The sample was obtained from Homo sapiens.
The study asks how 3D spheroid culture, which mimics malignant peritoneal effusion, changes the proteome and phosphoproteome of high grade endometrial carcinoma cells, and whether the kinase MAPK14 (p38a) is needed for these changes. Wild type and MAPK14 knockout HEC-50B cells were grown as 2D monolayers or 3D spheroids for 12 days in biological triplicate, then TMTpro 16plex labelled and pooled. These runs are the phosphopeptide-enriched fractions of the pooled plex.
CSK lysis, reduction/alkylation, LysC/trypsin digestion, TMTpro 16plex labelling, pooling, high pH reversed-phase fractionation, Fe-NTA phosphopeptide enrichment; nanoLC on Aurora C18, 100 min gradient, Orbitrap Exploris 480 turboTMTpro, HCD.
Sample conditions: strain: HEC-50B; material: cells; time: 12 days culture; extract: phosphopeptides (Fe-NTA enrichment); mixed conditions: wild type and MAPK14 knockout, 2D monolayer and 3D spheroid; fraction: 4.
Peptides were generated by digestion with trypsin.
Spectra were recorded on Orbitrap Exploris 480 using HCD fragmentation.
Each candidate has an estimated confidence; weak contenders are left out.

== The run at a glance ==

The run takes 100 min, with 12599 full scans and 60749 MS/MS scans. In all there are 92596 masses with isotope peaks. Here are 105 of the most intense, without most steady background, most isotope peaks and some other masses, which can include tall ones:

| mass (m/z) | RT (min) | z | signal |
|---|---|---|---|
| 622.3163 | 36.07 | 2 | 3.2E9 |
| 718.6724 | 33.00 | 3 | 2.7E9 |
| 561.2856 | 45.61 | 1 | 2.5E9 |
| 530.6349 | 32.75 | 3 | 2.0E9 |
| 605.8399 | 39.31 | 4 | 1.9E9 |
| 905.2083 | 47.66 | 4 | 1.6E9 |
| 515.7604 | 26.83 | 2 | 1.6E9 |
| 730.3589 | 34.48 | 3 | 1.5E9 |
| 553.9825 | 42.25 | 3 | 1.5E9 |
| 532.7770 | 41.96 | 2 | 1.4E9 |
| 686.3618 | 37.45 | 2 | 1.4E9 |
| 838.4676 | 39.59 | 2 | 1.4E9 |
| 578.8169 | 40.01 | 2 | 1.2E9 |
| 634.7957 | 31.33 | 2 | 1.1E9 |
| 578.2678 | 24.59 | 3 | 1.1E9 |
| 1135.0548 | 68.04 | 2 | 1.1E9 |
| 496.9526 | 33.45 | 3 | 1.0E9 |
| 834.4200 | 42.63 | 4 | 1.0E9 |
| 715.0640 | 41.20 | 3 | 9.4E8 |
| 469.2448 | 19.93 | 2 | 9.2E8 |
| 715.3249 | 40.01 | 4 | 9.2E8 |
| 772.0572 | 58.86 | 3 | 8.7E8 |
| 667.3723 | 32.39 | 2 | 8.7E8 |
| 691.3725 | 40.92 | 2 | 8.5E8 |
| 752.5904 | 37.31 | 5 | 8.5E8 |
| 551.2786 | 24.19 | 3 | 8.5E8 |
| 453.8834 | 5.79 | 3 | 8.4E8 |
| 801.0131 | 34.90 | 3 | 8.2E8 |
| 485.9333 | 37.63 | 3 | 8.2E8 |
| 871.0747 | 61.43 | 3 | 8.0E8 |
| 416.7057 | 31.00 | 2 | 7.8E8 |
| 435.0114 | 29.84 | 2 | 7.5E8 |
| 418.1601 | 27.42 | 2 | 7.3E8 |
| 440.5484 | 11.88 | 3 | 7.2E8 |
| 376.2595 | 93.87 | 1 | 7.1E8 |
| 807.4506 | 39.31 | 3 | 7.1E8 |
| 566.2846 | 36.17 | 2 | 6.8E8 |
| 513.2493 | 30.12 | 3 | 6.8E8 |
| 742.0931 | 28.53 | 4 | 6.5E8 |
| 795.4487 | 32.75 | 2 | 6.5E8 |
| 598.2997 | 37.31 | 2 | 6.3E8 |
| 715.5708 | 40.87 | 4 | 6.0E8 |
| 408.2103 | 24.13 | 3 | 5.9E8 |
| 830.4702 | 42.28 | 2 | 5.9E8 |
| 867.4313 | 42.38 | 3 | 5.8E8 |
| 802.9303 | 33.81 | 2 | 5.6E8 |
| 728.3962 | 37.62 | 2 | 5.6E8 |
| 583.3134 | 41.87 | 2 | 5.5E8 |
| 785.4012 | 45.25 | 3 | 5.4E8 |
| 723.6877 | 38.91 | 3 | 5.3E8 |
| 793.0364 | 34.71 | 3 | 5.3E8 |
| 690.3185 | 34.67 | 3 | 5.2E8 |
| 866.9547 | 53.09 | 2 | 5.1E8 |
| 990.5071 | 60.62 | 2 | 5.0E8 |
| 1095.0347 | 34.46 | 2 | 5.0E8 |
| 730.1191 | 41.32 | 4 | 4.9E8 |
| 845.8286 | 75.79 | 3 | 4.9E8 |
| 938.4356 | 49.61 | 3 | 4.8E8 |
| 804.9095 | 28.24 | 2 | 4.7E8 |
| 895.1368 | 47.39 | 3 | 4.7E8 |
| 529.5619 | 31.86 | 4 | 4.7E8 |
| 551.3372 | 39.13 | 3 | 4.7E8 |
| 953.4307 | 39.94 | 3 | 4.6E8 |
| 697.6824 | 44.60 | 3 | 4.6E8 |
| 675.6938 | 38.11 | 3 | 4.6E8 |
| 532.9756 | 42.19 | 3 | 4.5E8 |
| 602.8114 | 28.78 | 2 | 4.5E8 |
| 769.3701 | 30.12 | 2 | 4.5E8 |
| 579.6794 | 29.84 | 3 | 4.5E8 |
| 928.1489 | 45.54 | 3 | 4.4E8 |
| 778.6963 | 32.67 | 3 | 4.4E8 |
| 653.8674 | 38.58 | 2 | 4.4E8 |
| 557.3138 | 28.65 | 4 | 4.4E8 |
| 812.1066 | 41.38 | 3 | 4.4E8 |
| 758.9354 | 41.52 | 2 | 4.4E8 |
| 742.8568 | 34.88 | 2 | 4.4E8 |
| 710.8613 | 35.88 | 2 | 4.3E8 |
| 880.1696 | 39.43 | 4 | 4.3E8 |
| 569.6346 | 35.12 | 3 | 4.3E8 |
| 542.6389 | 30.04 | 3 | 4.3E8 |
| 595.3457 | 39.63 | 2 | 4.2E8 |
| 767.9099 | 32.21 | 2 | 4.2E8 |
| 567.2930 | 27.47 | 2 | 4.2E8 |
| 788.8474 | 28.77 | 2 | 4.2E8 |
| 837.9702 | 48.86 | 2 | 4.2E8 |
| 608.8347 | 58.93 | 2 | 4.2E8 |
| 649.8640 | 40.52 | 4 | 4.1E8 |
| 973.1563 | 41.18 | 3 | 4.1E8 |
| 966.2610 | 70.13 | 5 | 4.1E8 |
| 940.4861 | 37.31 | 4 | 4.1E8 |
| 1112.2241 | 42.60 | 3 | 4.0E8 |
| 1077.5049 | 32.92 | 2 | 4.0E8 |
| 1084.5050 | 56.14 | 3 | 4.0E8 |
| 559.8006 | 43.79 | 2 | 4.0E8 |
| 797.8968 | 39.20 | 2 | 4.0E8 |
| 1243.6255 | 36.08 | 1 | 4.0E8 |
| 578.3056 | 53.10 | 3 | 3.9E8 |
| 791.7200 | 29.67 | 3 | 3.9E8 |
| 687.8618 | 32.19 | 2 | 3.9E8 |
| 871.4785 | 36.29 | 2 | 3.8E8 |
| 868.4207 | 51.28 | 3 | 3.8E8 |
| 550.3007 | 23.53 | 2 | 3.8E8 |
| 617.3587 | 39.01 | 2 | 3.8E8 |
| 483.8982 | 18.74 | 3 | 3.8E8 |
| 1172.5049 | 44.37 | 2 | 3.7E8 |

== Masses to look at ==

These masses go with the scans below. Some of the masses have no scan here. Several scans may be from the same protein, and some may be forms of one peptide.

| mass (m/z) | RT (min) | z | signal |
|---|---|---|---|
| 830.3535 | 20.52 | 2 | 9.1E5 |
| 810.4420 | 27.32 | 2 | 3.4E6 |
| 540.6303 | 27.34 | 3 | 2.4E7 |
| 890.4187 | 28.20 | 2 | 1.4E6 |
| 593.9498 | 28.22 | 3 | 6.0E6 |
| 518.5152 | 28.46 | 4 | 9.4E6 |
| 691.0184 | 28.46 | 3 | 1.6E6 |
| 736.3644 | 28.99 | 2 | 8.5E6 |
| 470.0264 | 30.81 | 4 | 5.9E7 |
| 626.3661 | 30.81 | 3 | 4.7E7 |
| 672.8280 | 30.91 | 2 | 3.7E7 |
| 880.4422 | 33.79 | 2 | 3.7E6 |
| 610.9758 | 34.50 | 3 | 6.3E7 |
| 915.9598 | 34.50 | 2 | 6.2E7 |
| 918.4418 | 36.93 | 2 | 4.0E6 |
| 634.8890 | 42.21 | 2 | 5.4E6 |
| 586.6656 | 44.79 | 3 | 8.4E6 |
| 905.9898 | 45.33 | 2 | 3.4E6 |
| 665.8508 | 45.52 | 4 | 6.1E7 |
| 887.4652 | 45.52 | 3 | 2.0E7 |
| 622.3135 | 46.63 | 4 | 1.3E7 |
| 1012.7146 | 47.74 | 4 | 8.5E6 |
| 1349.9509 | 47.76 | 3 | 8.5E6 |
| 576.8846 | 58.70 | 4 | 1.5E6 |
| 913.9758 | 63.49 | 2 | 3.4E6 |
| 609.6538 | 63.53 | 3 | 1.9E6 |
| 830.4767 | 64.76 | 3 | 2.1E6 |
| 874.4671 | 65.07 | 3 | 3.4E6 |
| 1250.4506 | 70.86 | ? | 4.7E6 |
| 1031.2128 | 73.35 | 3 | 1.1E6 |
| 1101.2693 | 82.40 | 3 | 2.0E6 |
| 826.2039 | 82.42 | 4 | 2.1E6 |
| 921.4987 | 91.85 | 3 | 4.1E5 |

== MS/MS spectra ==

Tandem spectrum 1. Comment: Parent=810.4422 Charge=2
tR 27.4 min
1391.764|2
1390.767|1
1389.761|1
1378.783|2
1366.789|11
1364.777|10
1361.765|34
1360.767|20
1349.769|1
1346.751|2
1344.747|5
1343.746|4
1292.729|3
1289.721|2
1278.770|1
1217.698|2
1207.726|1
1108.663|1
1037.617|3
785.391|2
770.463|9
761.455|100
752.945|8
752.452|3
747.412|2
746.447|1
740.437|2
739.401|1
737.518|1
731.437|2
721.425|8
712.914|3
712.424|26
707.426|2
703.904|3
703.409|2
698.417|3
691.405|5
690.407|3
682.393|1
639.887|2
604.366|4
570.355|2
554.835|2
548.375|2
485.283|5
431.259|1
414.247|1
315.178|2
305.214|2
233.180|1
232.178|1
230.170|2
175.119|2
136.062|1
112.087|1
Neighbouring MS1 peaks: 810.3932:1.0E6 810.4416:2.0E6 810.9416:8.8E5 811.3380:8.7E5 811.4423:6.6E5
Proposed peptide: [TMTpro]-K[TMTpro]GNEAVAS[Phospho]R - 0.99
From: Golgi membrane protein 1 (GOLM1, Q8NBJ4)
Peaks accounted for: 112.09 [Imm-R-NH3], 175.12 [y1], 305.21 [cleaved tag], 315.18 [y3-H3PO4], 414.25 [y4-H3PO4], 485.28 [y5-H3PO4], 554.84 [b5++], 604.37 [b6++], 639.89 [b7++], 737.52 [b1], 761.46 [precursor-H3PO4++], 785.39 [y8-H3PO4], 1037.62 [b4], 1108.66 [b5], 1207.73 [b6], 1278.77 [b7]

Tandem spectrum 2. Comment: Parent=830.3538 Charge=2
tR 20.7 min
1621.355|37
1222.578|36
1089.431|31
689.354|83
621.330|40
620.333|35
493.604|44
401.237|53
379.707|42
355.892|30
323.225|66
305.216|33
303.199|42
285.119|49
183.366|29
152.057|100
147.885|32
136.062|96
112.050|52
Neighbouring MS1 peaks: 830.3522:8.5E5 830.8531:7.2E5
Proposed peptide: no peptide assigned

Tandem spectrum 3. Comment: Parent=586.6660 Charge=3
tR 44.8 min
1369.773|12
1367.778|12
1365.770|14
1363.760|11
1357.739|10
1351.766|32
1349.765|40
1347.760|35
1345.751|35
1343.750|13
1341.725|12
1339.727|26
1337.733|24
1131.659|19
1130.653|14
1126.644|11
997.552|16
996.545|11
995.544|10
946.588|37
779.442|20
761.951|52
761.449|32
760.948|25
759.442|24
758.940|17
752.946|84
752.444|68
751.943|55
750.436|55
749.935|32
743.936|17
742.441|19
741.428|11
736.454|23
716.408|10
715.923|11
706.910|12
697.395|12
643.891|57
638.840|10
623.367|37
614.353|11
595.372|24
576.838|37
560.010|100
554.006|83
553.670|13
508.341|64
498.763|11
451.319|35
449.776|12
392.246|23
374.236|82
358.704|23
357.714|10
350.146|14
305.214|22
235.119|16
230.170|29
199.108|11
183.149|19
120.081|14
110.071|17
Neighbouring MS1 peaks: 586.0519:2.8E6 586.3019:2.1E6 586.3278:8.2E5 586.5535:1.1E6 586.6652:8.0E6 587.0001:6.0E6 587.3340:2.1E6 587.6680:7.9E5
Proposed peptide: [TMTpro]-S[Phospho]PSRPILDGK[TMTpro] - 0.95
From: Oligophrenin-1 (OPHN1, O60890)
Peaks accounted for: 305.21 [cleaved tag], 357.71 [b4-H3PO4++], 451.32 [y1], 508.34 [y2], 554.01 [precursor-H3PO4+++], 576.84 [b8-H3PO4++], 623.37 [y3], 643.89 [y9++], 736.45 [y4], 946.59 [y6]

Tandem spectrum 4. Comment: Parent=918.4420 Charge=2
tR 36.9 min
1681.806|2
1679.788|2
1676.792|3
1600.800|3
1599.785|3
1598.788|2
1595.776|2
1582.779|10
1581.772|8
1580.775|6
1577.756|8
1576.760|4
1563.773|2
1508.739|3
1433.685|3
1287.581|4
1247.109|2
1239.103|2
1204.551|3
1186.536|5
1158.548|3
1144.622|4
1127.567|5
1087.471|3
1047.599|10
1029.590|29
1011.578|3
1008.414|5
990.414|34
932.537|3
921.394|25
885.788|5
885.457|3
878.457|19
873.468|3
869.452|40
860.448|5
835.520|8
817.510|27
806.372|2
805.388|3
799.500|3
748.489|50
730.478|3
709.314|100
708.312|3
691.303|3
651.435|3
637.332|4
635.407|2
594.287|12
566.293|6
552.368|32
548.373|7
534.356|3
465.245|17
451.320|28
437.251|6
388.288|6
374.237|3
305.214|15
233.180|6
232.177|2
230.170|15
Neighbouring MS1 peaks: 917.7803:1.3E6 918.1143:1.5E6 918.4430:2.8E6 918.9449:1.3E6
Proposed peptide: [TMTpro]-C[Carbamidomethyl]EDPDS[Phospho]PVTK[TMTpro] - 0.99
From: tRNA-specific adenosine deaminase 1 (ADAT1, Q9BUB4)
Peaks accounted for: 305.21 [cleaved tag], 437.25 [a1], 451.32 [y1], 465.25 [b1], 534.36 [y2-H2O], 552.37 [y2], 566.29 [a2], 594.29 [b2], 637.33 [y9-H3PO4++], 651.44 [y3], 691.30 [b3-H2O], 709.31 [b3], 730.48 [y4-H2O], 748.49 [y4], 806.37 [b4], 817.51 [y5-H3PO4], 869.45 [precursor-H3PO4++], 921.39 [b5], 932.54 [y6-H3PO4], 990.41 [b6-H3PO4], 1029.59 [y7-H3PO4], 1087.47 [b7-H3PO4], 1127.57 [y7], 1144.62 [y8-H3PO4], 1186.54 [b8-H3PO4], 1287.58 [b9-H3PO4]

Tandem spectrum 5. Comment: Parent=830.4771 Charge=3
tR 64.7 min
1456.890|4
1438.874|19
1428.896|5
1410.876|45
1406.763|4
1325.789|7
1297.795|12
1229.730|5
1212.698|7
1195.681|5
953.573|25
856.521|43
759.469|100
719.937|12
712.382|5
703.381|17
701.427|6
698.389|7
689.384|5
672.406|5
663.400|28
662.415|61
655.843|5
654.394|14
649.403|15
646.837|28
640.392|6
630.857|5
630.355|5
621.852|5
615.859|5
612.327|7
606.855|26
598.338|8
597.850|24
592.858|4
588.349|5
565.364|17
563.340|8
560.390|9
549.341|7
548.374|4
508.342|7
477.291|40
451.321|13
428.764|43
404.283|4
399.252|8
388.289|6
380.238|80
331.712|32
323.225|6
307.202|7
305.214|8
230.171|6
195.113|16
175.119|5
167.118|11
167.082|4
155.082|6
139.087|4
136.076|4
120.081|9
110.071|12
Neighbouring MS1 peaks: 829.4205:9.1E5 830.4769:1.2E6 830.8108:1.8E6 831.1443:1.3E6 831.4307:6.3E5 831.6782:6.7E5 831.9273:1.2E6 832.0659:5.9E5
Proposed peptide: [TMTpro]-VRPAS[Phospho]TGGLSLLPPPPGGK[TMTpro] - 0.90; [TMTpro]-VRPAST[Phospho]GGLSLLPPPPGGK[TMTpro] - 0.05
The fragments leave the site open.
From: Adaptin ear-binding coat-associated protein 2 (NECAP2, Q9NVZ3)
Fragments explained for the leading candidate: 155.08 [int PG], 167.12 [int PP-CO], 195.11 [int PP], 305.21 [cleaved tag], 331.71 [y4++], 380.24 [y5++], 399.25 [b5-H3PO4++], 404.28 [b1], 428.76 [y6++], 451.32 [y1], 477.29 [y7++], 508.34 [y2], 563.34 [b9-H3PO4++], 565.36 [y3], 606.86 [b10-H3PO4++], 612.33 [b9++], 646.84 [b10-H2O++], 655.84 [b10++], 662.42 [y4], 663.40 [b11-H3PO4++], 703.38 [b11-H2O++], 712.38 [b11++], 719.94 [b12-H3PO4++], 759.47 [y5], 856.52 [y6], 953.57 [y7], 1212.70 [b10-H3PO4], 1325.79 [b11-H3PO4], 1438.87 [b12-H3PO4]

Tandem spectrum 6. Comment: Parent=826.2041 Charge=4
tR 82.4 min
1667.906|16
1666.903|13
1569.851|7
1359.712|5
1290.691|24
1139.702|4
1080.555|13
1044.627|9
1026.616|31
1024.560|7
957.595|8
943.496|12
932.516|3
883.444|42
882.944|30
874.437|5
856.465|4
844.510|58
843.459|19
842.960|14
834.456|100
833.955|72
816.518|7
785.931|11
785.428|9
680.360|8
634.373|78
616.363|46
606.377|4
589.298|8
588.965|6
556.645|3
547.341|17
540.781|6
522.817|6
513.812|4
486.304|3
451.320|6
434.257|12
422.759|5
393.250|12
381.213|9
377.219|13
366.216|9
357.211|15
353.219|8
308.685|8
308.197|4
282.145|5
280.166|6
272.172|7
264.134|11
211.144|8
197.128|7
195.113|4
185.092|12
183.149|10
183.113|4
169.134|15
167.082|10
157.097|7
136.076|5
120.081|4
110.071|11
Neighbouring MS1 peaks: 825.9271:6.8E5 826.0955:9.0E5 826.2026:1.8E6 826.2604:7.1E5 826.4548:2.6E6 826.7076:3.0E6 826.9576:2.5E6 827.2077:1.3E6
Proposed peptide: [TMTpro]-ELSPLISLPSPVPPLS[Phospho]PIHSNQQTLPR - 0.99
From: AF4/FMR2 family member 1 (AFF1, P51825)
Peaks accounted for: 110.07 [Imm-H], 157.10 [int SP-CO], 167.08 [int SP-H2O], 169.13 [int PV-CO], 183.15 [int PL-CO], 185.09 [int SP], 195.11 [int PP], 197.13 [int PV], 211.14 [int PL], 264.13 [int PSP-H2O], 272.17 [y2], 282.15 [int PSP], 308.20 [int PPL], 381.21 [int PSPV], 434.26 [b1], 486.30 [y4], 540.78 [y9++], 547.34 [b2], 588.97 [y15+++], 589.30 [y15+++ isotope], 606.38 [a3], 616.36 [b3-H2O], 634.37 [b3], 680.36 [y12-H3PO4++], 785.43 [y14-H3PO4++], 785.93 [y14-H3PO4++ isotope], 816.52 [a5], 833.96 [y15-H3PO4++], 834.46 [y15-H3PO4++ isotope], 844.51 [b5], 856.47 [y7], 874.44 [y15-NH3++], 882.94 [y15++], 883.44 [y15++ isotope], 943.50 [y8], 957.60 [b6], 1026.62 [b7-H2O], 1044.63 [b7], 1080.56 [y9], 1139.70 [b8-H2O], 1290.69 [y11], 1359.71 [y12-H3PO4], 1569.85 [y14-H3PO4], 1666.90 [y15-H3PO4], 1667.91 [y15-H3PO4 isotope]

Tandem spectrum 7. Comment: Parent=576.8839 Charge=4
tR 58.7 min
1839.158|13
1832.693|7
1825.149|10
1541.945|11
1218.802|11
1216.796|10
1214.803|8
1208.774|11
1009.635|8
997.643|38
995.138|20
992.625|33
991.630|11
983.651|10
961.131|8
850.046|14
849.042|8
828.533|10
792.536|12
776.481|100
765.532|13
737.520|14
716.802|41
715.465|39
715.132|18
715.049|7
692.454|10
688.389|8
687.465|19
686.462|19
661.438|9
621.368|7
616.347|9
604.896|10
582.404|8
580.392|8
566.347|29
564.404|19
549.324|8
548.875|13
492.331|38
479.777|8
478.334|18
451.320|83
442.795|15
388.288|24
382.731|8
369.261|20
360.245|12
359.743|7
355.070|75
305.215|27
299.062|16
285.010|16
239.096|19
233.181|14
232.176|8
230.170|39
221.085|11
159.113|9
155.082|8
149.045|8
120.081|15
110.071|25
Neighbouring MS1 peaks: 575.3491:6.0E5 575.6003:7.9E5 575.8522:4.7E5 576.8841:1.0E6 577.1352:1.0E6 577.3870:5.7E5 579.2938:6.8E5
Proposed peptide: [TMTpro]-K[TMTpro]FVIK[TMTpro]PIDK[TMTpro] - 0.99
From: Ezrin (EZR, P15311) (or a close relative)
Peaks accounted for: 120.08 [Imm-F], 305.22 [cleaved tag], 369.26 [b1++], 442.80 [b2++], 451.32 [y1], 492.33 [b3++], 548.88 [b4++], 549.32 [y2-NH3], 566.35 [y2], 580.39 [b7+++], 604.90 [y5++], 661.44 [y6++], 737.52 [b1], 776.48 [y4], 983.65 [b3], 1208.77 [y5]

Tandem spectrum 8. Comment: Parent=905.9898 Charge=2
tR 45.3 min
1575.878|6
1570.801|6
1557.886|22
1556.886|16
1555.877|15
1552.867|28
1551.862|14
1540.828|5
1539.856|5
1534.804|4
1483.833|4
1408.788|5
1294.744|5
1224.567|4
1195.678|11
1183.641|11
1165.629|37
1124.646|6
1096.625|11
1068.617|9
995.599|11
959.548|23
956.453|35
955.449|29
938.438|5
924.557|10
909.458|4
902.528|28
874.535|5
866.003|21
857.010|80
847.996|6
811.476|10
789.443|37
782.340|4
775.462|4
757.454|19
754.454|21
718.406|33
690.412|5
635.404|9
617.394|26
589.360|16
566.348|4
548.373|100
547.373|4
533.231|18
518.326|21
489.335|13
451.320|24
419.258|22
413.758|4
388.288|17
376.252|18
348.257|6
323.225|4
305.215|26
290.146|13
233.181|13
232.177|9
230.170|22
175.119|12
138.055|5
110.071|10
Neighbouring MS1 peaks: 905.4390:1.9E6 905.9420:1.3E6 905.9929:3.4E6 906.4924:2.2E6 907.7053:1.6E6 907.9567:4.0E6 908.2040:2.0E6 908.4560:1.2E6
Proposed peptide: [TMTpro]-NVAEALGHS[Phospho]PK[TMTpro] - 0.99
From: Interferon regulatory factor 2-binding protein 1 (IRF2BP1, Q8IU81)
Peaks accounted for: 110.07 [Imm-H], 305.22 [cleaved tag], 419.26 [b1], 451.32 [y1], 518.33 [b2], 548.37 [y2], 589.36 [b3], 617.39 [y3-H3PO4], 690.41 [a4], 718.41 [b4], 754.45 [y4-H3PO4], 789.44 [b5], 811.48 [y5-H3PO4], 874.54 [a6], 902.53 [b6], 909.46 [y5], 924.56 [y6-H3PO4], 959.55 [b7], 995.60 [y7-H3PO4], 1124.65 [y8-H3PO4], 1165.63 [b9-H3PO4], 1195.68 [y9-H3PO4], 1294.74 [y10-H3PO4]

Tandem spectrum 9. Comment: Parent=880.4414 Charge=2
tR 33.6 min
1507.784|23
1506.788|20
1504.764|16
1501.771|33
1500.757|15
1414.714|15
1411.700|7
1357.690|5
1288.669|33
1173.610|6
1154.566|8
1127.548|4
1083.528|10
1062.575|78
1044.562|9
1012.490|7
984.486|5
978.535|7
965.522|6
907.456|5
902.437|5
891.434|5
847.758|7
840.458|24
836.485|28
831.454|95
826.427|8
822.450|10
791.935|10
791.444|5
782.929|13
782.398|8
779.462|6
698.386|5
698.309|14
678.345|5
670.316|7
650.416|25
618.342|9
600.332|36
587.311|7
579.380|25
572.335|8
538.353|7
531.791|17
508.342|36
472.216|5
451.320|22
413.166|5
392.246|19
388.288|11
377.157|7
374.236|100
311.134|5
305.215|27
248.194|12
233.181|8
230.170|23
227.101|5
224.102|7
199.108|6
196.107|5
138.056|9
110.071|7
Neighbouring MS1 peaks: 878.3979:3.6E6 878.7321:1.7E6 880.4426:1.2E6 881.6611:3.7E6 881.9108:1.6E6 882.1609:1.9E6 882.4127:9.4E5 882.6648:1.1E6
Proposed peptide: [TMTpro]-S[Phospho]PEPEGEAAGK[TMTpro] - 0.99
From: Interferon regulatory factor 2-binding protein 1 (IRF2BP1, Q8IU81)
Peaks accounted for: 199.11 [int PE-CO], 227.10 [int PE], 305.22 [cleaved tag], 413.17 [int EPEG], 451.32 [y1], 472.22 [b1], 508.34 [y2], 531.79 [y8++], 579.38 [y3], 587.31 [y9-H2O++], 600.33 [b3-H3PO4], 650.42 [y4], 670.32 [a3], 698.31 [b3], 779.46 [y5], 826.43 [b5-H3PO4], 831.45 [precursor-H3PO4++], 836.49 [y6], 965.52 [y7], 1012.49 [b7-H3PO4], 1044.56 [y8-H2O], 1062.58 [y8], 1083.53 [b8-H3PO4], 1154.57 [b9-H3PO4], 1173.61 [y9-H2O], 1288.67 [y10]

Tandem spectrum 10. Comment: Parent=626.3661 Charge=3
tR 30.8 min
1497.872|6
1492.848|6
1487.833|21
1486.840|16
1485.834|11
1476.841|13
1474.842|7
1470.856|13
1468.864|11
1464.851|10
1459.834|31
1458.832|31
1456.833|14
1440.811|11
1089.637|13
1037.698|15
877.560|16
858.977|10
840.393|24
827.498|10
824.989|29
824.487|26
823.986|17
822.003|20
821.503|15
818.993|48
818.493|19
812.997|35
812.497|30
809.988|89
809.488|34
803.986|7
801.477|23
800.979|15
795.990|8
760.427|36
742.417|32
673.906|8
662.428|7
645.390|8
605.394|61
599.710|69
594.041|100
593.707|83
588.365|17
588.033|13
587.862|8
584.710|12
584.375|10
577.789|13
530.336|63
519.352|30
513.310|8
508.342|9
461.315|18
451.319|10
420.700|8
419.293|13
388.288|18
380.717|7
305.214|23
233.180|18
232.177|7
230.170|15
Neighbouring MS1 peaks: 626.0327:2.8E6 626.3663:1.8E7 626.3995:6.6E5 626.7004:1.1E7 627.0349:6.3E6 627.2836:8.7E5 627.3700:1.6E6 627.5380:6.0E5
Proposed peptide: [TMTpro]-RS[Phospho]PDK[TMTpro]PGK[TMTpro] - 0.99
From: Hepatocyte nuclear factor 3-alpha (FOXA1, P55317) (or a close relative)
Peaks accounted for: 305.21 [cleaved tag], 420.70 [b4++], 451.32 [y1], 461.32 [b1], 508.34 [y2], 519.35 [y4++], 530.34 [b2-H3PO4], 587.86 [b5-H3PO4++], 588.37 [y3-NH3], 593.71 [precursor-H3PO4+++], 594.04 [precursor-H3PO4+++ isotope], 605.39 [y3], 645.39 [int PDK[TMTpro]], 742.42 [b4-H3PO4], 840.39 [b4], 1037.70 [y4]

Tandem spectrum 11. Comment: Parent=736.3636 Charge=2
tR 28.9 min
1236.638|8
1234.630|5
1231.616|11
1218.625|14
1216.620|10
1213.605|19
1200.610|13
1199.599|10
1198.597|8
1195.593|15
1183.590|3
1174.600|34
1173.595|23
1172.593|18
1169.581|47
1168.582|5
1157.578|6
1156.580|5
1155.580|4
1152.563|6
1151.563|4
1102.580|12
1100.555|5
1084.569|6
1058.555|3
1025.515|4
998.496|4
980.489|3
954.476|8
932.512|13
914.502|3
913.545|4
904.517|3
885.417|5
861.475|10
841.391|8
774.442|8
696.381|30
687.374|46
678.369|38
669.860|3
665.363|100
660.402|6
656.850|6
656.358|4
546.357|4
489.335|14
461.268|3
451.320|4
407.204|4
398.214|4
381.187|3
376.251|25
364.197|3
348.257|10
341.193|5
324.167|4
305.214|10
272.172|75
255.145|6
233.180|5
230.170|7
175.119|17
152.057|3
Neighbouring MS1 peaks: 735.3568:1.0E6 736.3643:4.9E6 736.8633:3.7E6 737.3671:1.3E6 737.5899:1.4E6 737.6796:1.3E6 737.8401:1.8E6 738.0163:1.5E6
Proposed peptide: [TMTpro]-AIGNNSATS[Phospho]PR - 0.99
From: TGF-beta-activated kinase 1 and MAP3K7-binding protein 2 (TAB2, Q9NYJ8)
Peaks accounted for: 175.12 [y1], 255.15 [y2-NH3], 272.17 [y2], 305.21 [cleaved tag], 341.19 [y3-H3PO4], 348.26 [a1], 376.25 [b1], 489.34 [b2], 546.36 [b3], 660.40 [b4], 687.37 [precursor-H3PO4++], 774.44 [b5], 861.48 [b6], 885.42 [y9-H3PO4], 904.52 [a7], 914.50 [b7-H2O], 932.51 [b7], 998.50 [y10-H3PO4], 1102.58 [b9-H3PO4]

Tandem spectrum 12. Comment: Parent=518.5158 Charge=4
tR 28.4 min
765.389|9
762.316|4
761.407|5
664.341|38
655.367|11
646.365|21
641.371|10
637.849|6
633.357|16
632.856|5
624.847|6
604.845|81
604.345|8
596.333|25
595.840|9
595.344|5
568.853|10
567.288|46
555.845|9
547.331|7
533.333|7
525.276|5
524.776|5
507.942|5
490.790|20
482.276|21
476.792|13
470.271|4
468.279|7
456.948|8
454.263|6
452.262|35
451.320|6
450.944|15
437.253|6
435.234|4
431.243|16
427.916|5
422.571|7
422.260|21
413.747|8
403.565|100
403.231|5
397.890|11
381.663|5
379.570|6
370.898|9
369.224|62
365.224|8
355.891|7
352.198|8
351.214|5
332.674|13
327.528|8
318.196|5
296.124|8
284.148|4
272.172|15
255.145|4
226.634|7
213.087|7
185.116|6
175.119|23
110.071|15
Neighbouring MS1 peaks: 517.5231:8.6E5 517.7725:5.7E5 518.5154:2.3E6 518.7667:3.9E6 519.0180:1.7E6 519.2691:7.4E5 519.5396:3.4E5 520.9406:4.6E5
Proposed peptide: [TMTpro]-RRPEHLDTPDT[Phospho]PPR - 0.99
From: Sialic acid-binding Ig-like lectin 15 (SIGLEC15, Q6ZMC9)
Peaks accounted for: 110.07 [Imm-H], 175.12 [y1], 185.12 [y3++], 213.09 [int PD], 226.63 [y4-H3PO4++], 255.15 [y2-NH3], 272.17 [y2], 284.15 [y5-H3PO4++], 327.53 [b5+++], 332.67 [y6-H3PO4++], 351.21 [y3-H2O], 352.20 [y3-NH3], 365.22 [b6+++], 369.22 [y3], 381.66 [y6++], 403.57 [b7+++], 413.75 [b4-NH3++], 422.26 [b4++], 437.25 [b8+++], 452.26 [y4-H3PO4], 482.28 [b5-NH3++], 490.79 [b5++], 507.94 [b10+++], 547.33 [b6++], 567.29 [y5-H3PO4], 595.84 [b7-H2O++], 596.33 [b7-NH3++], 604.85 [b7++], 646.37 [b8-H2O++], 655.37 [b8++], 664.34 [y6-H3PO4], 761.41 [b10++], 762.32 [y6], 765.39 [y7-H3PO4]

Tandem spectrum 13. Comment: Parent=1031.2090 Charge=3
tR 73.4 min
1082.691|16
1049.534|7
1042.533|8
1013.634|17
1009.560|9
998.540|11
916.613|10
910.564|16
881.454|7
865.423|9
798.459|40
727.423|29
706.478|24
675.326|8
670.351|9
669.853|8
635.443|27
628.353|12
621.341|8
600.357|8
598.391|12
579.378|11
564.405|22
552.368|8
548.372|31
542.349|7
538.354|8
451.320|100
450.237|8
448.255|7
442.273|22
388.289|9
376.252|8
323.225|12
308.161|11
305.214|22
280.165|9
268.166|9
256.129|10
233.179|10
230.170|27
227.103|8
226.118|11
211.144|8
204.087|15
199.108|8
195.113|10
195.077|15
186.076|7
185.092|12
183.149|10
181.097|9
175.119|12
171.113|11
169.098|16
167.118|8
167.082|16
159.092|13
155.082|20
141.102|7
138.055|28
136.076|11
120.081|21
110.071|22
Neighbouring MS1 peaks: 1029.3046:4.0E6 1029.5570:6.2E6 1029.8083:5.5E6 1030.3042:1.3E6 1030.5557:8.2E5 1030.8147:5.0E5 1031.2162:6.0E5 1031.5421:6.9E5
Proposed peptide: [TMTpro]-HWVAPGGPYSAETPGVPS[Phospho]PIAALK[TMTpro] with an M+1 precursor - 0.70; [TMTpro]-HWVAPGGPYS[Phospho]AETPGVPSPIAALK[TMTpro] with an M+1 precursor - 0.10
The fragments leave the site open.
From: Interferon regulatory factor 2-binding protein 1 (IRF2BP1, Q8IU81), if the peptide is right
Fragments explained for the leading candidate: 110.07 [Imm-H], 136.08 [Imm-Y], 141.10 [int AP-CO], 155.08 [int PG], 159.09 [Imm-W], 169.10 [int AP], 171.11 [int VA], 181.10 [int TP-H2O], 183.15 [int PI-CO], 199.11 [int TP], 211.14 [int PI], 226.12 [int APG], 256.13 [int TPG], 268.17 [int VAP], 305.21 [cleaved tag], 442.27 [b1], 448.26 [b5++], 451.32 [y1], 564.41 [y2], 600.36 [a2], 628.35 [b2], 635.44 [y3], 669.85 [b10-H2O++], 670.35 [b10-H2O++ isotope], 706.48 [y4], 727.42 [b3], 798.46 [b4], 916.61 [y6], 1009.56 [b7], 1082.69 [y8-H3PO4]

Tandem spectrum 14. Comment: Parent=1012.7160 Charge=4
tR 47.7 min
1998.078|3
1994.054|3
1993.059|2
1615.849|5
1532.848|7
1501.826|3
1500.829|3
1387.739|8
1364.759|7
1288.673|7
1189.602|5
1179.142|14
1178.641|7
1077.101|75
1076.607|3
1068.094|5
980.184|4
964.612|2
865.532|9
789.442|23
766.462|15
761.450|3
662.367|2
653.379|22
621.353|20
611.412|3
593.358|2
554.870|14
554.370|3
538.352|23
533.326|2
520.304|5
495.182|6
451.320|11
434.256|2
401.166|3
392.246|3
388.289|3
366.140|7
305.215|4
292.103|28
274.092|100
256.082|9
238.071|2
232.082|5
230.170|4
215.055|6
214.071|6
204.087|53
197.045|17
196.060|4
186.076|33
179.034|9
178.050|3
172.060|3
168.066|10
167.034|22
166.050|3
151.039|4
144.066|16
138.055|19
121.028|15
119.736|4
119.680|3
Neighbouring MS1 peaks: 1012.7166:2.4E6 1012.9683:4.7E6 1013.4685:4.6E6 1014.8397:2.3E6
Proposed peptide: [TMTpro]-SQTPAPSSEVVLDSK[TMTpro], carrying O-linked sugar of composition HexNAc2Hex2NeuAc4 (+1894.646 Da) at an undetermined site - 0.90
From: Golgi membrane protein 1 (GOLM1, Q8NBJ4)
Peaks accounted for: 138.06 [ox HexNAc fragment], 144.07 [ox HexNAc fragment], 168.07 [ox HexNAc-2H2O], 186.08 [ox HexNAc-H2O], 204.09 [ox HexNAc], 274.09 [ox NeuAc-H2O], 292.10 [ox NeuAc], 305.22 [cleaved tag], 366.14 [ox HexHexNAc], 392.25 [b1], 401.17 [int PSSE], 451.32 [y1], 520.30 [b2], 538.35 [y2], 593.36 [a3], 621.35 [b3], 653.38 [y3], 761.45 [a5], 766.46 [y4], 789.44 [b5], 865.53 [y5], 1076.61 [y7-NH3], 1077.10 [Y0++], 1178.64 [Y1++], 1179.14 [Y1++ isotope], 1189.60 [b9], 1288.67 [b10], 1364.76 [y10], 1387.74 [b11], 1500.83 [b12], 1501.83 [b12 isotope], 1532.85 [y12], 1615.85 [b13]

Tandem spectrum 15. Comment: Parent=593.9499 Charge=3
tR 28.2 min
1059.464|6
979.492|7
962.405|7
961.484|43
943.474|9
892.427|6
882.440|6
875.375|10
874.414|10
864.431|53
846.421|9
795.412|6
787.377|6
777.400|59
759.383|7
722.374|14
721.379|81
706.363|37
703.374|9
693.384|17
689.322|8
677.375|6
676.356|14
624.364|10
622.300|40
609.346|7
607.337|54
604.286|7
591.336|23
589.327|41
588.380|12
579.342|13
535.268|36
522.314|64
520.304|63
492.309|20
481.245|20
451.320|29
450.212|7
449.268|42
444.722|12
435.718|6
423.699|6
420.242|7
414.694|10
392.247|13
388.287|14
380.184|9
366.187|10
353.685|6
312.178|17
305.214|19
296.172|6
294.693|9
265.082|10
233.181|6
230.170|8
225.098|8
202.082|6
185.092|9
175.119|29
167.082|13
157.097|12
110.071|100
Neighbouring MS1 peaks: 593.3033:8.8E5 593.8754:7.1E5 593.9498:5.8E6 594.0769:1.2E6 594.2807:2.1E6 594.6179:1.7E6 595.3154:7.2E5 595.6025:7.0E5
Proposed peptide: [TMTpro]-SGASNPSADS[Phospho]PLHR - 0.99
From: Hepatocyte nuclear factor 3-alpha (FOXA1, P55317)
Peaks accounted for: 110.07 [Imm-H], 157.10 [int PS-CO], 167.08 [int PS-H2O], 175.12 [y1], 185.09 [int PS], 202.08 [int SN], 296.17 [y5-H3PO4++], 305.21 [cleaved tag], 312.18 [y2], 353.69 [y6-H3PO4++], 392.25 [b1], 449.27 [b2], 481.25 [y9-H3PO4++], 492.31 [a3], 520.30 [b3], 522.31 [y4], 579.34 [a4], 589.33 [b4-H2O], 591.34 [y5-H3PO4], 607.34 [b4], 693.38 [a5], 703.37 [b5-H2O], 706.36 [y6-H3PO4], 721.38 [b5], 777.40 [y7-H3PO4], 864.43 [y8-H3PO4], 875.38 [y7], 961.48 [y9-H3PO4], 962.41 [y8], 1059.46 [y9]

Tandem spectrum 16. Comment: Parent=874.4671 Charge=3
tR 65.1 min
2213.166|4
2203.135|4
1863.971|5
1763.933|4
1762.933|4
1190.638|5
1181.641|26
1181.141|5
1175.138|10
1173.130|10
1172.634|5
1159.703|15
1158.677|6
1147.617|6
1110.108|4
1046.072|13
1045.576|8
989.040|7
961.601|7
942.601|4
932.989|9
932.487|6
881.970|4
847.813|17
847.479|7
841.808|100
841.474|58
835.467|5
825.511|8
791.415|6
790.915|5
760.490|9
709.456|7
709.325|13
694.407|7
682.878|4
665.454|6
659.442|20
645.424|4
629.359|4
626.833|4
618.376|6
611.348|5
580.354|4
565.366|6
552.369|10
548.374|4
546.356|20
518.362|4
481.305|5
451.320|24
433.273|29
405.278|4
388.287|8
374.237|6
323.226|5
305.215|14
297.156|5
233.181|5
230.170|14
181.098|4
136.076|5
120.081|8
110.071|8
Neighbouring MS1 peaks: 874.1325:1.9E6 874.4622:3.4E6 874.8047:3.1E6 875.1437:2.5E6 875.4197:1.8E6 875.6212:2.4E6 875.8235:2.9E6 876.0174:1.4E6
Proposed peptide: [TMTpro]-QLLTLS[Phospho]SELSQARDENK[TMTpro] with an M+1 precursor - 0.95
From: Ezrin (EZR, P15311)
Peaks accounted for: 305.22 [cleaved tag], 405.28 [a1], 433.27 [b1], 451.32 [y1], 518.36 [a2], 546.36 [b2], 565.37 [y2], 659.44 [b3], 682.88 [y9++], 694.41 [y3], 760.49 [b4], 790.92 [y11++], 791.42 [y11++ isotope], 841.47 [precursor-H3PO4+++], 841.81 [precursor-H3PO4+++ isotope], 881.97 [y13-H3PO4++], 932.49 [y14-H3PO4++], 932.99 [y14-H3PO4++ isotope], 942.60 [b6-H3PO4], 989.04 [y15-H3PO4++], 1045.58 [y16-H3PO4++], 1046.07 [y16-H3PO4++ isotope], 1158.68 [b8-H3PO4], 1762.93 [y13-H3PO4], 1763.93 [y13-H3PO4 isotope], 1863.97 [y14-H3PO4]

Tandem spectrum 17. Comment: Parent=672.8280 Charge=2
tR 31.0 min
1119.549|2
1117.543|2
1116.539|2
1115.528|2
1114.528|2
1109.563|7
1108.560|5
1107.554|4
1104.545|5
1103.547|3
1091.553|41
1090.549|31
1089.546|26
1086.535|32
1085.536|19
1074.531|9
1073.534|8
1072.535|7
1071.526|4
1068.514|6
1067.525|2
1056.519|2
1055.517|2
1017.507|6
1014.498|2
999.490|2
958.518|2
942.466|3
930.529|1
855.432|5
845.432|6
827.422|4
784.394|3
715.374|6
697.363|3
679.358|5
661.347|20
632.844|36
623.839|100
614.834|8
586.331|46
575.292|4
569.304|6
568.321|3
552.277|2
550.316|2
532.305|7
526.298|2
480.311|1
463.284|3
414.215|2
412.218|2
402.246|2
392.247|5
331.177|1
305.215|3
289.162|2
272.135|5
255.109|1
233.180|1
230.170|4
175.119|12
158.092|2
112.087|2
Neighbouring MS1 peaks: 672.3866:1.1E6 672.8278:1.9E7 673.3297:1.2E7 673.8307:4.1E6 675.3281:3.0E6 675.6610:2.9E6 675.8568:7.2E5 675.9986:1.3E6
Proposed peptide: [TMTpro]-SAS[Phospho]EPSLNR - 0.99
From: Serine/threonine-protein kinase B-raf (BRAF, P15056)
Peaks accounted for: 112.09 [Imm-R-NH3], 158.09 [y1-NH3], 175.12 [y1], 272.14 [y2-NH3], 289.16 [y2], 305.22 [cleaved tag], 392.25 [b1], 402.25 [y3], 412.22 [int PSLN], 463.28 [b2], 532.31 [b3-H3PO4], 568.32 [y5-H2O], 569.30 [y5-NH3], 586.33 [y5], 623.84 [precursor-H3PO4++], 661.35 [b4-H3PO4], 697.36 [y6-H2O], 715.37 [y6], 784.39 [y7-H3PO4], 845.43 [b6-H3PO4], 855.43 [y8-H3PO4], 958.52 [b7-H3PO4]

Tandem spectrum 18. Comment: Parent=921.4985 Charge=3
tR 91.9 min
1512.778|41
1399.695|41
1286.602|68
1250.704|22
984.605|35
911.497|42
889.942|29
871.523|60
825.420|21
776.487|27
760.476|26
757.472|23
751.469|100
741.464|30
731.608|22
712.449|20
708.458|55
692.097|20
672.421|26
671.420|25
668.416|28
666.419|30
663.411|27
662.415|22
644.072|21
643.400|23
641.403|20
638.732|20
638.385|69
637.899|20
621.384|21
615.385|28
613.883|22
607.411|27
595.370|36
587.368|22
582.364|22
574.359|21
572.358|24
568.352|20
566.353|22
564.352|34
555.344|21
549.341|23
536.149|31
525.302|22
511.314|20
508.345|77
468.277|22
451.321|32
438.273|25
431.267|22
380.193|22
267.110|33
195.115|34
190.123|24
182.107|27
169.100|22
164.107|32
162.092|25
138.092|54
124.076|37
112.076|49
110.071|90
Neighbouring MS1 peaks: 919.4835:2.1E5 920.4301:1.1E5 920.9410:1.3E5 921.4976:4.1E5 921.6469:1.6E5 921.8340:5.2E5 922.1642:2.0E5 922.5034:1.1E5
Proposed peptide: [TMTpro]-YGIIC[Carbamidomethyl]MEDLIHEIYTVGK[TMTpro] - 0.99
From: Large ribosomal subunit protein uL30 (RPL7, P18124)
Peaks accounted for: 110.07 [Imm-H], 267.11 [int HE], 380.19 [int IHE], 451.32 [y1], 468.28 [b1], 508.35 [y2], 525.30 [b2], 536.15 [int C[Carbamidomethyl]MED], 607.41 [y3], 638.39 [b3], 708.46 [y4], 751.47 [b4], 825.42 [b11++], 871.52 [y5], 889.94 [b12++], 911.50 [b5], 984.61 [y6], 1250.70 [y8], 1286.60 [b8], 1399.70 [b9], 1512.78 [b10]

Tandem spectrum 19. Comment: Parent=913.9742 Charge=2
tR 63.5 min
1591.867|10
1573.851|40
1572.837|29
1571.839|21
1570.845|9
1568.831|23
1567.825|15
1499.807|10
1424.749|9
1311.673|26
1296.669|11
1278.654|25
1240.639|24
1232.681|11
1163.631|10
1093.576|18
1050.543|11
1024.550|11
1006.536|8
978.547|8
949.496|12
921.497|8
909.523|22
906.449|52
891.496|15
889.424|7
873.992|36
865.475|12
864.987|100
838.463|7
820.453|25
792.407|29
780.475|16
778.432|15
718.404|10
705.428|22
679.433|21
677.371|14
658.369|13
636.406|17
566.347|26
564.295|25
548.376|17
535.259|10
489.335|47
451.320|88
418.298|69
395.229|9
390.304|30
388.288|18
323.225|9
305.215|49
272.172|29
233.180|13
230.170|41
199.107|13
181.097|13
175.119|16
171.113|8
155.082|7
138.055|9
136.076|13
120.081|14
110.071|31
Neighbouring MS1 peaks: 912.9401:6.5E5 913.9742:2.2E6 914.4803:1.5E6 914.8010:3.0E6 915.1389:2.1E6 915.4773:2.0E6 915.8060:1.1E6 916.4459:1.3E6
Proposed peptide: [TMTpro]-LAFS[Phospho]DETLDK[TMTpro] - 0.99
From: Spondin-1 (SPON1, Q9HCB6)
Peaks accounted for: 120.08 [Imm-F], 305.22 [cleaved tag], 390.30 [a1], 418.30 [b1], 451.32 [y1], 489.34 [b2], 566.35 [y2], 636.41 [b3], 679.43 [y3], 705.43 [b4-H3PO4], 780.48 [y4], 820.45 [b5-H3PO4], 864.99 [precursor-H3PO4++], 909.52 [y5], 949.50 [b6-H3PO4], 1006.54 [y6-H2O], 1024.55 [y6], 1050.54 [b7-H3PO4], 1093.58 [y7-H3PO4], 1163.63 [b8-H3PO4], 1240.64 [y8-H3PO4], 1278.65 [b9-H3PO4], 1311.67 [y9-H3PO4]

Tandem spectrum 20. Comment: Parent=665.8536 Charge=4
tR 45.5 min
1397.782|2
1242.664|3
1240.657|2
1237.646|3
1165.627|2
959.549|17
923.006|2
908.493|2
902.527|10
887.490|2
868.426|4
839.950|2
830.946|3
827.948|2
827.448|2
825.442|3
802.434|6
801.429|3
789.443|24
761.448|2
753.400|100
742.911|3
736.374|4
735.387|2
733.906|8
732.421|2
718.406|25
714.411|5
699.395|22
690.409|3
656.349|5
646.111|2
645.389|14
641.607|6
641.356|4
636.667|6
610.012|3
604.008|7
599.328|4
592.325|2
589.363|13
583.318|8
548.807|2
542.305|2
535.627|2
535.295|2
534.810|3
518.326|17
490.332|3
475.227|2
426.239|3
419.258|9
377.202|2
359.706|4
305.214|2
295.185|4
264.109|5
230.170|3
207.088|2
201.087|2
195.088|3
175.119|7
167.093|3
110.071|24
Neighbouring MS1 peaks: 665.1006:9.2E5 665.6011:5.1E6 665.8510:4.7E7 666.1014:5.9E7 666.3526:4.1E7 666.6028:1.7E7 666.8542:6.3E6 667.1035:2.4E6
Compared with scan 8, this peptide measures about 849.42 Da heavier. The peaks in common include that scan's b1, b2, b3, b4, b5, b6 and b7. Moved by the same mass: scan 8's y2 to 1397.78 (y12 here).
Proposed peptide: [TMTpro]-NVAEALGHS[Phospho]PK[TMTpro]DPGGGGGPVR - 0.99
From: Interferon regulatory factor 2-binding protein 1 (IRF2BP1, Q8IU81)
Peaks accounted for: 110.07 [Imm-H], 167.09 [int GH-CO], 175.12 [y1], 195.09 [int GH], 201.09 [int AE], 305.21 [cleaved tag], 377.20 [y9++], 419.26 [b1], 490.33 [a2], 518.33 [b2], 542.31 [y6], 548.81 [b8++], 583.32 [b9-H3PO4++], 589.36 [b3], 599.33 [y7], 636.67 [b12+++], 641.36 [precursor-H3PO4++++], 641.61 [precursor-H3PO4++++ isotope], 645.39 [int PK[TMTpro]D], 656.35 [y8], 690.41 [a4], 699.40 [y12++], 718.41 [b4], 733.91 [y13-H3PO4++], 736.37 [y9-NH3], 753.40 [y9], 761.45 [a5], 789.44 [b5], 802.43 [y14-H3PO4++], 830.95 [y15-H3PO4++], 868.43 [y10], 887.49 [y16-H3PO4++], 902.53 [b6], 923.01 [y17-H3PO4++], 959.55 [b7], 1165.63 [b9-H3PO4], 1397.78 [y12]

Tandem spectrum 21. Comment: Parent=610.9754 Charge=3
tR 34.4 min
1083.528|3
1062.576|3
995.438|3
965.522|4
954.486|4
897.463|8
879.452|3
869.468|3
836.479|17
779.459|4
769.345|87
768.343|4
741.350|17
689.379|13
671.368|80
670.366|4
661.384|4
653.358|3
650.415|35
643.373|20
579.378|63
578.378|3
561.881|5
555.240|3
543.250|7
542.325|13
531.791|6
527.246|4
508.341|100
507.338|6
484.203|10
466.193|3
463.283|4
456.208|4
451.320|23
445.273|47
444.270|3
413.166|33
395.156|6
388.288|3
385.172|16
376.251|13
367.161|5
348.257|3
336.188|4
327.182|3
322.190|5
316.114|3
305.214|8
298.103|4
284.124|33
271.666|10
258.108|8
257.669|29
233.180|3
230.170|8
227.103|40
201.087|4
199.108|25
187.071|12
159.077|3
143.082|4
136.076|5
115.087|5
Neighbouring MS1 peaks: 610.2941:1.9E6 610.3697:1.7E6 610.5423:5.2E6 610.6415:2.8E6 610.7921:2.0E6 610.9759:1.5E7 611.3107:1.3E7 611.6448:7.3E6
Against scan 9, this peptide measures about 71.04 Da heavier. Shared peaks include scan 9's y2, y3, y4, y5, y6, y7, y8 and y8++. Shifted by that mass: that scan's b1 to 543.25 (b2 here), b3 to 769.35 (b4 here).
Proposed peptide: [TMTpro]-AS[Phospho]PEPEGEAAGK[TMTpro] - 0.99
From: Interferon regulatory factor 2-binding protein 1 (IRF2BP1, Q8IU81)
Peaks accounted for: 115.09 [int AA-CO], 143.08 [int AA], 159.08 [int EG-CO], 187.07 [int EG], 199.11 [int PE-CO], 201.09 [int EA], 227.10 [int PE], 258.11 [int GEA], 284.12 [int PEG], 298.10 [int EGE-H2O], 305.21 [cleaved tag], 316.11 [int EGE], 348.26 [a1], 376.25 [b1], 413.17 [int EPEG], 445.27 [b2-H3PO4], 451.32 [y1], 484.20 [int PEGEA], 508.34 [y2], 531.79 [y8++], 542.33 [b3-H3PO4], 543.25 [b2], 555.24 [int PEGEAA], 579.38 [y3], 650.42 [y4], 671.37 [b4-H3PO4], 741.35 [a4], 769.35 [b4], 779.46 [y5], 836.48 [y6], 897.46 [b6-H3PO4], 954.49 [b7-H3PO4], 965.52 [y7], 995.44 [b6], 1062.58 [y8], 1083.53 [b8-H3PO4]

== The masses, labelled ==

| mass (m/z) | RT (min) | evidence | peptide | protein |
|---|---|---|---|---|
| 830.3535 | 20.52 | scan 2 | no label | - |
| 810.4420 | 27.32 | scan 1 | [TMTpro]-K[TMTpro]GNEAVAS[Phospho]R | GOLM1 |
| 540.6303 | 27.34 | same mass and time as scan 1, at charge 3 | [TMTpro]-K[TMTpro]GNEAVAS[Phospho]R | GOLM1 |
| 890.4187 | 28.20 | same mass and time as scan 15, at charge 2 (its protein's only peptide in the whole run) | [TMTpro]-SGASNPSADS[Phospho]PLHR | FOXA1 (rests on one peptide) |
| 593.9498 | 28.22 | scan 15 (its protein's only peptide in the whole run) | [TMTpro]-SGASNPSADS[Phospho]PLHR | FOXA1 (rests on one peptide) |
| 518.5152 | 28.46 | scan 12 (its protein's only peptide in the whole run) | [TMTpro]-RRPEHLDTPDT[Phospho]PPR | SIGLEC15 (rests on one peptide) |
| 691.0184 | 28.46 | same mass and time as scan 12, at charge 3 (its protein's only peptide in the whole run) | [TMTpro]-RRPEHLDTPDT[Phospho]PPR | SIGLEC15 (rests on one peptide) |
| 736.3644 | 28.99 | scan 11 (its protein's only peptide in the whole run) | [TMTpro]-AIGNNSATS[Phospho]PR | TAB2 (rests on one peptide) |
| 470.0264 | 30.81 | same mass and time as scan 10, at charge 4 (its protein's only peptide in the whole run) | [TMTpro]-RS[Phospho]PDK[TMTpro]PGK[TMTpro] | FOXA1 (or a close relative) (rests on one peptide) |
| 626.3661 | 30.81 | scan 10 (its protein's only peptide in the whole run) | [TMTpro]-RS[Phospho]PDK[TMTpro]PGK[TMTpro] | FOXA1 (or a close relative) (rests on one peptide) |
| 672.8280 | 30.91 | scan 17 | [TMTpro]-SAS[Phospho]EPSLNR | BRAF |
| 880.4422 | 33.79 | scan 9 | [TMTpro]-S[Phospho]PEPEGEAAGK[TMTpro] | IRF2BP1 |
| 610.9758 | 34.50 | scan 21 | [TMTpro]-AS[Phospho]PEPEGEAAGK[TMTpro] | IRF2BP1 |
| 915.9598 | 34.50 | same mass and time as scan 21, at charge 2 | [TMTpro]-AS[Phospho]PEPEGEAAGK[TMTpro] | IRF2BP1 |
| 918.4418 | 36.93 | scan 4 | [TMTpro]-C[Carbamidomethyl]EDPDS[Phospho]PVTK[TMTpro] | ADAT1 |
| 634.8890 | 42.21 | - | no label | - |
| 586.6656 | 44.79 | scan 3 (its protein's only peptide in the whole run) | [TMTpro]-S[Phospho]PSRPILDGK[TMTpro] | OPHN1 (rests on one peptide) |
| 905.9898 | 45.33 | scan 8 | [TMTpro]-NVAEALGHS[Phospho]PK[TMTpro] | IRF2BP1 |
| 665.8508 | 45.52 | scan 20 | [TMTpro]-NVAEALGHS[Phospho]PK[TMTpro]DPGGGGGPVR | IRF2BP1 |
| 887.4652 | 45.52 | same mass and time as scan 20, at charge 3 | [TMTpro]-NVAEALGHS[Phospho]PK[TMTpro]DPGGGGGPVR | IRF2BP1 |
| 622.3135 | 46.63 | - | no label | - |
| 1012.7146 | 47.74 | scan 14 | [TMTpro]-SQTPAPSSEVVLDSK[TMTpro] with O-linked sugar of composition HexNAc2Hex2NeuAc4 (+1894.646 Da) (unlocalised) | GOLM1 |
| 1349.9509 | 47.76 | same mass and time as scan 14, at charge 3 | [TMTpro]-SQTPAPSSEVVLDSK[TMTpro], carrying O-linked sugar of composition HexNAc2Hex2NeuAc4 (+1894.646 Da) at an undetermined site | GOLM1 |
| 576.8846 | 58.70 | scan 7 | [TMTpro]-K[TMTpro]FVIK[TMTpro]PIDK[TMTpro] | EZR (or a close relative) |
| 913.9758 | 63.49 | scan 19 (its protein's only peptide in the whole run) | [TMTpro]-LAFS[Phospho]DETLDK[TMTpro] | SPON1 (rests on one peptide) |
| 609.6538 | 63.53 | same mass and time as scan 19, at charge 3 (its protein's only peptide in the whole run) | [TMTpro]-LAFS[Phospho]DETLDK[TMTpro] | SPON1 (rests on one peptide) |
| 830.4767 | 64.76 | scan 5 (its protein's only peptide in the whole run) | [TMTpro]-VRPAS[Phospho]TGGLSLLPPPPGGK[TMTpro] (site uncertain) | NECAP2 (rests on one peptide) |
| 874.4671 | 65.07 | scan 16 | [TMTpro]-QLLTLS[Phospho]SELSQARDENK[TMTpro] with an M+1 precursor | EZR |
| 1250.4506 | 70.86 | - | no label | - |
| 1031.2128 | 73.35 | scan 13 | [TMTpro]-HWVAPGGPYSAETPGVPS[Phospho]PIAALK[TMTpro] with an M+1 precursor (uncertain) | IRF2BP1, if the peptide is right |
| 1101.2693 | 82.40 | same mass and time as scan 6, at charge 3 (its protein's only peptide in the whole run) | [TMTpro]-ELSPLISLPSPVPPLS[Phospho]PIHSNQQTLPR | AFF1 (rests on one peptide) |
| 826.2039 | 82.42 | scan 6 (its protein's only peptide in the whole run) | [TMTpro]-ELSPLISLPSPVPPLS[Phospho]PIHSNQQTLPR | AFF1 (rests on one peptide) |
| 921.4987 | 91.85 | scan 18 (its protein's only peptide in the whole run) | [TMTpro]-YGIIC[Carbamidomethyl]MEDLIHEIYTVGK[TMTpro] | RPL7 (rests on one peptide) |

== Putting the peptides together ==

- Scans 1 and 14: 2 peptides of Golgi membrane protein 1 (GOLM1, Q8NBJ4). These scans cover residues 180-188 and 233-247 of its 401 residues.
- Scans 7 and 16: 2 peptides of Ezrin (EZR, P15311). These scans cover residues 254-262 and 530-546 of its 586 residues. 1 of the peptides could also come from a close relative.
- Scans 8, 9, 20 and 21: 4 peptides of Interferon regulatory factor 2-binding protein 1 (IRF2BP1, Q8IU81). These scans cover residues 383-394 and 428-448 of its 584 residues. Scan 13 may belong here too.
- Scans 10 and 15: 2 peptides of Hepatocyte nuclear factor 3-alpha (FOXA1, P55317). These scans cover residues 233-240 and 298-311 of its 472 residues. 1 of the peptides could also come from a close relative.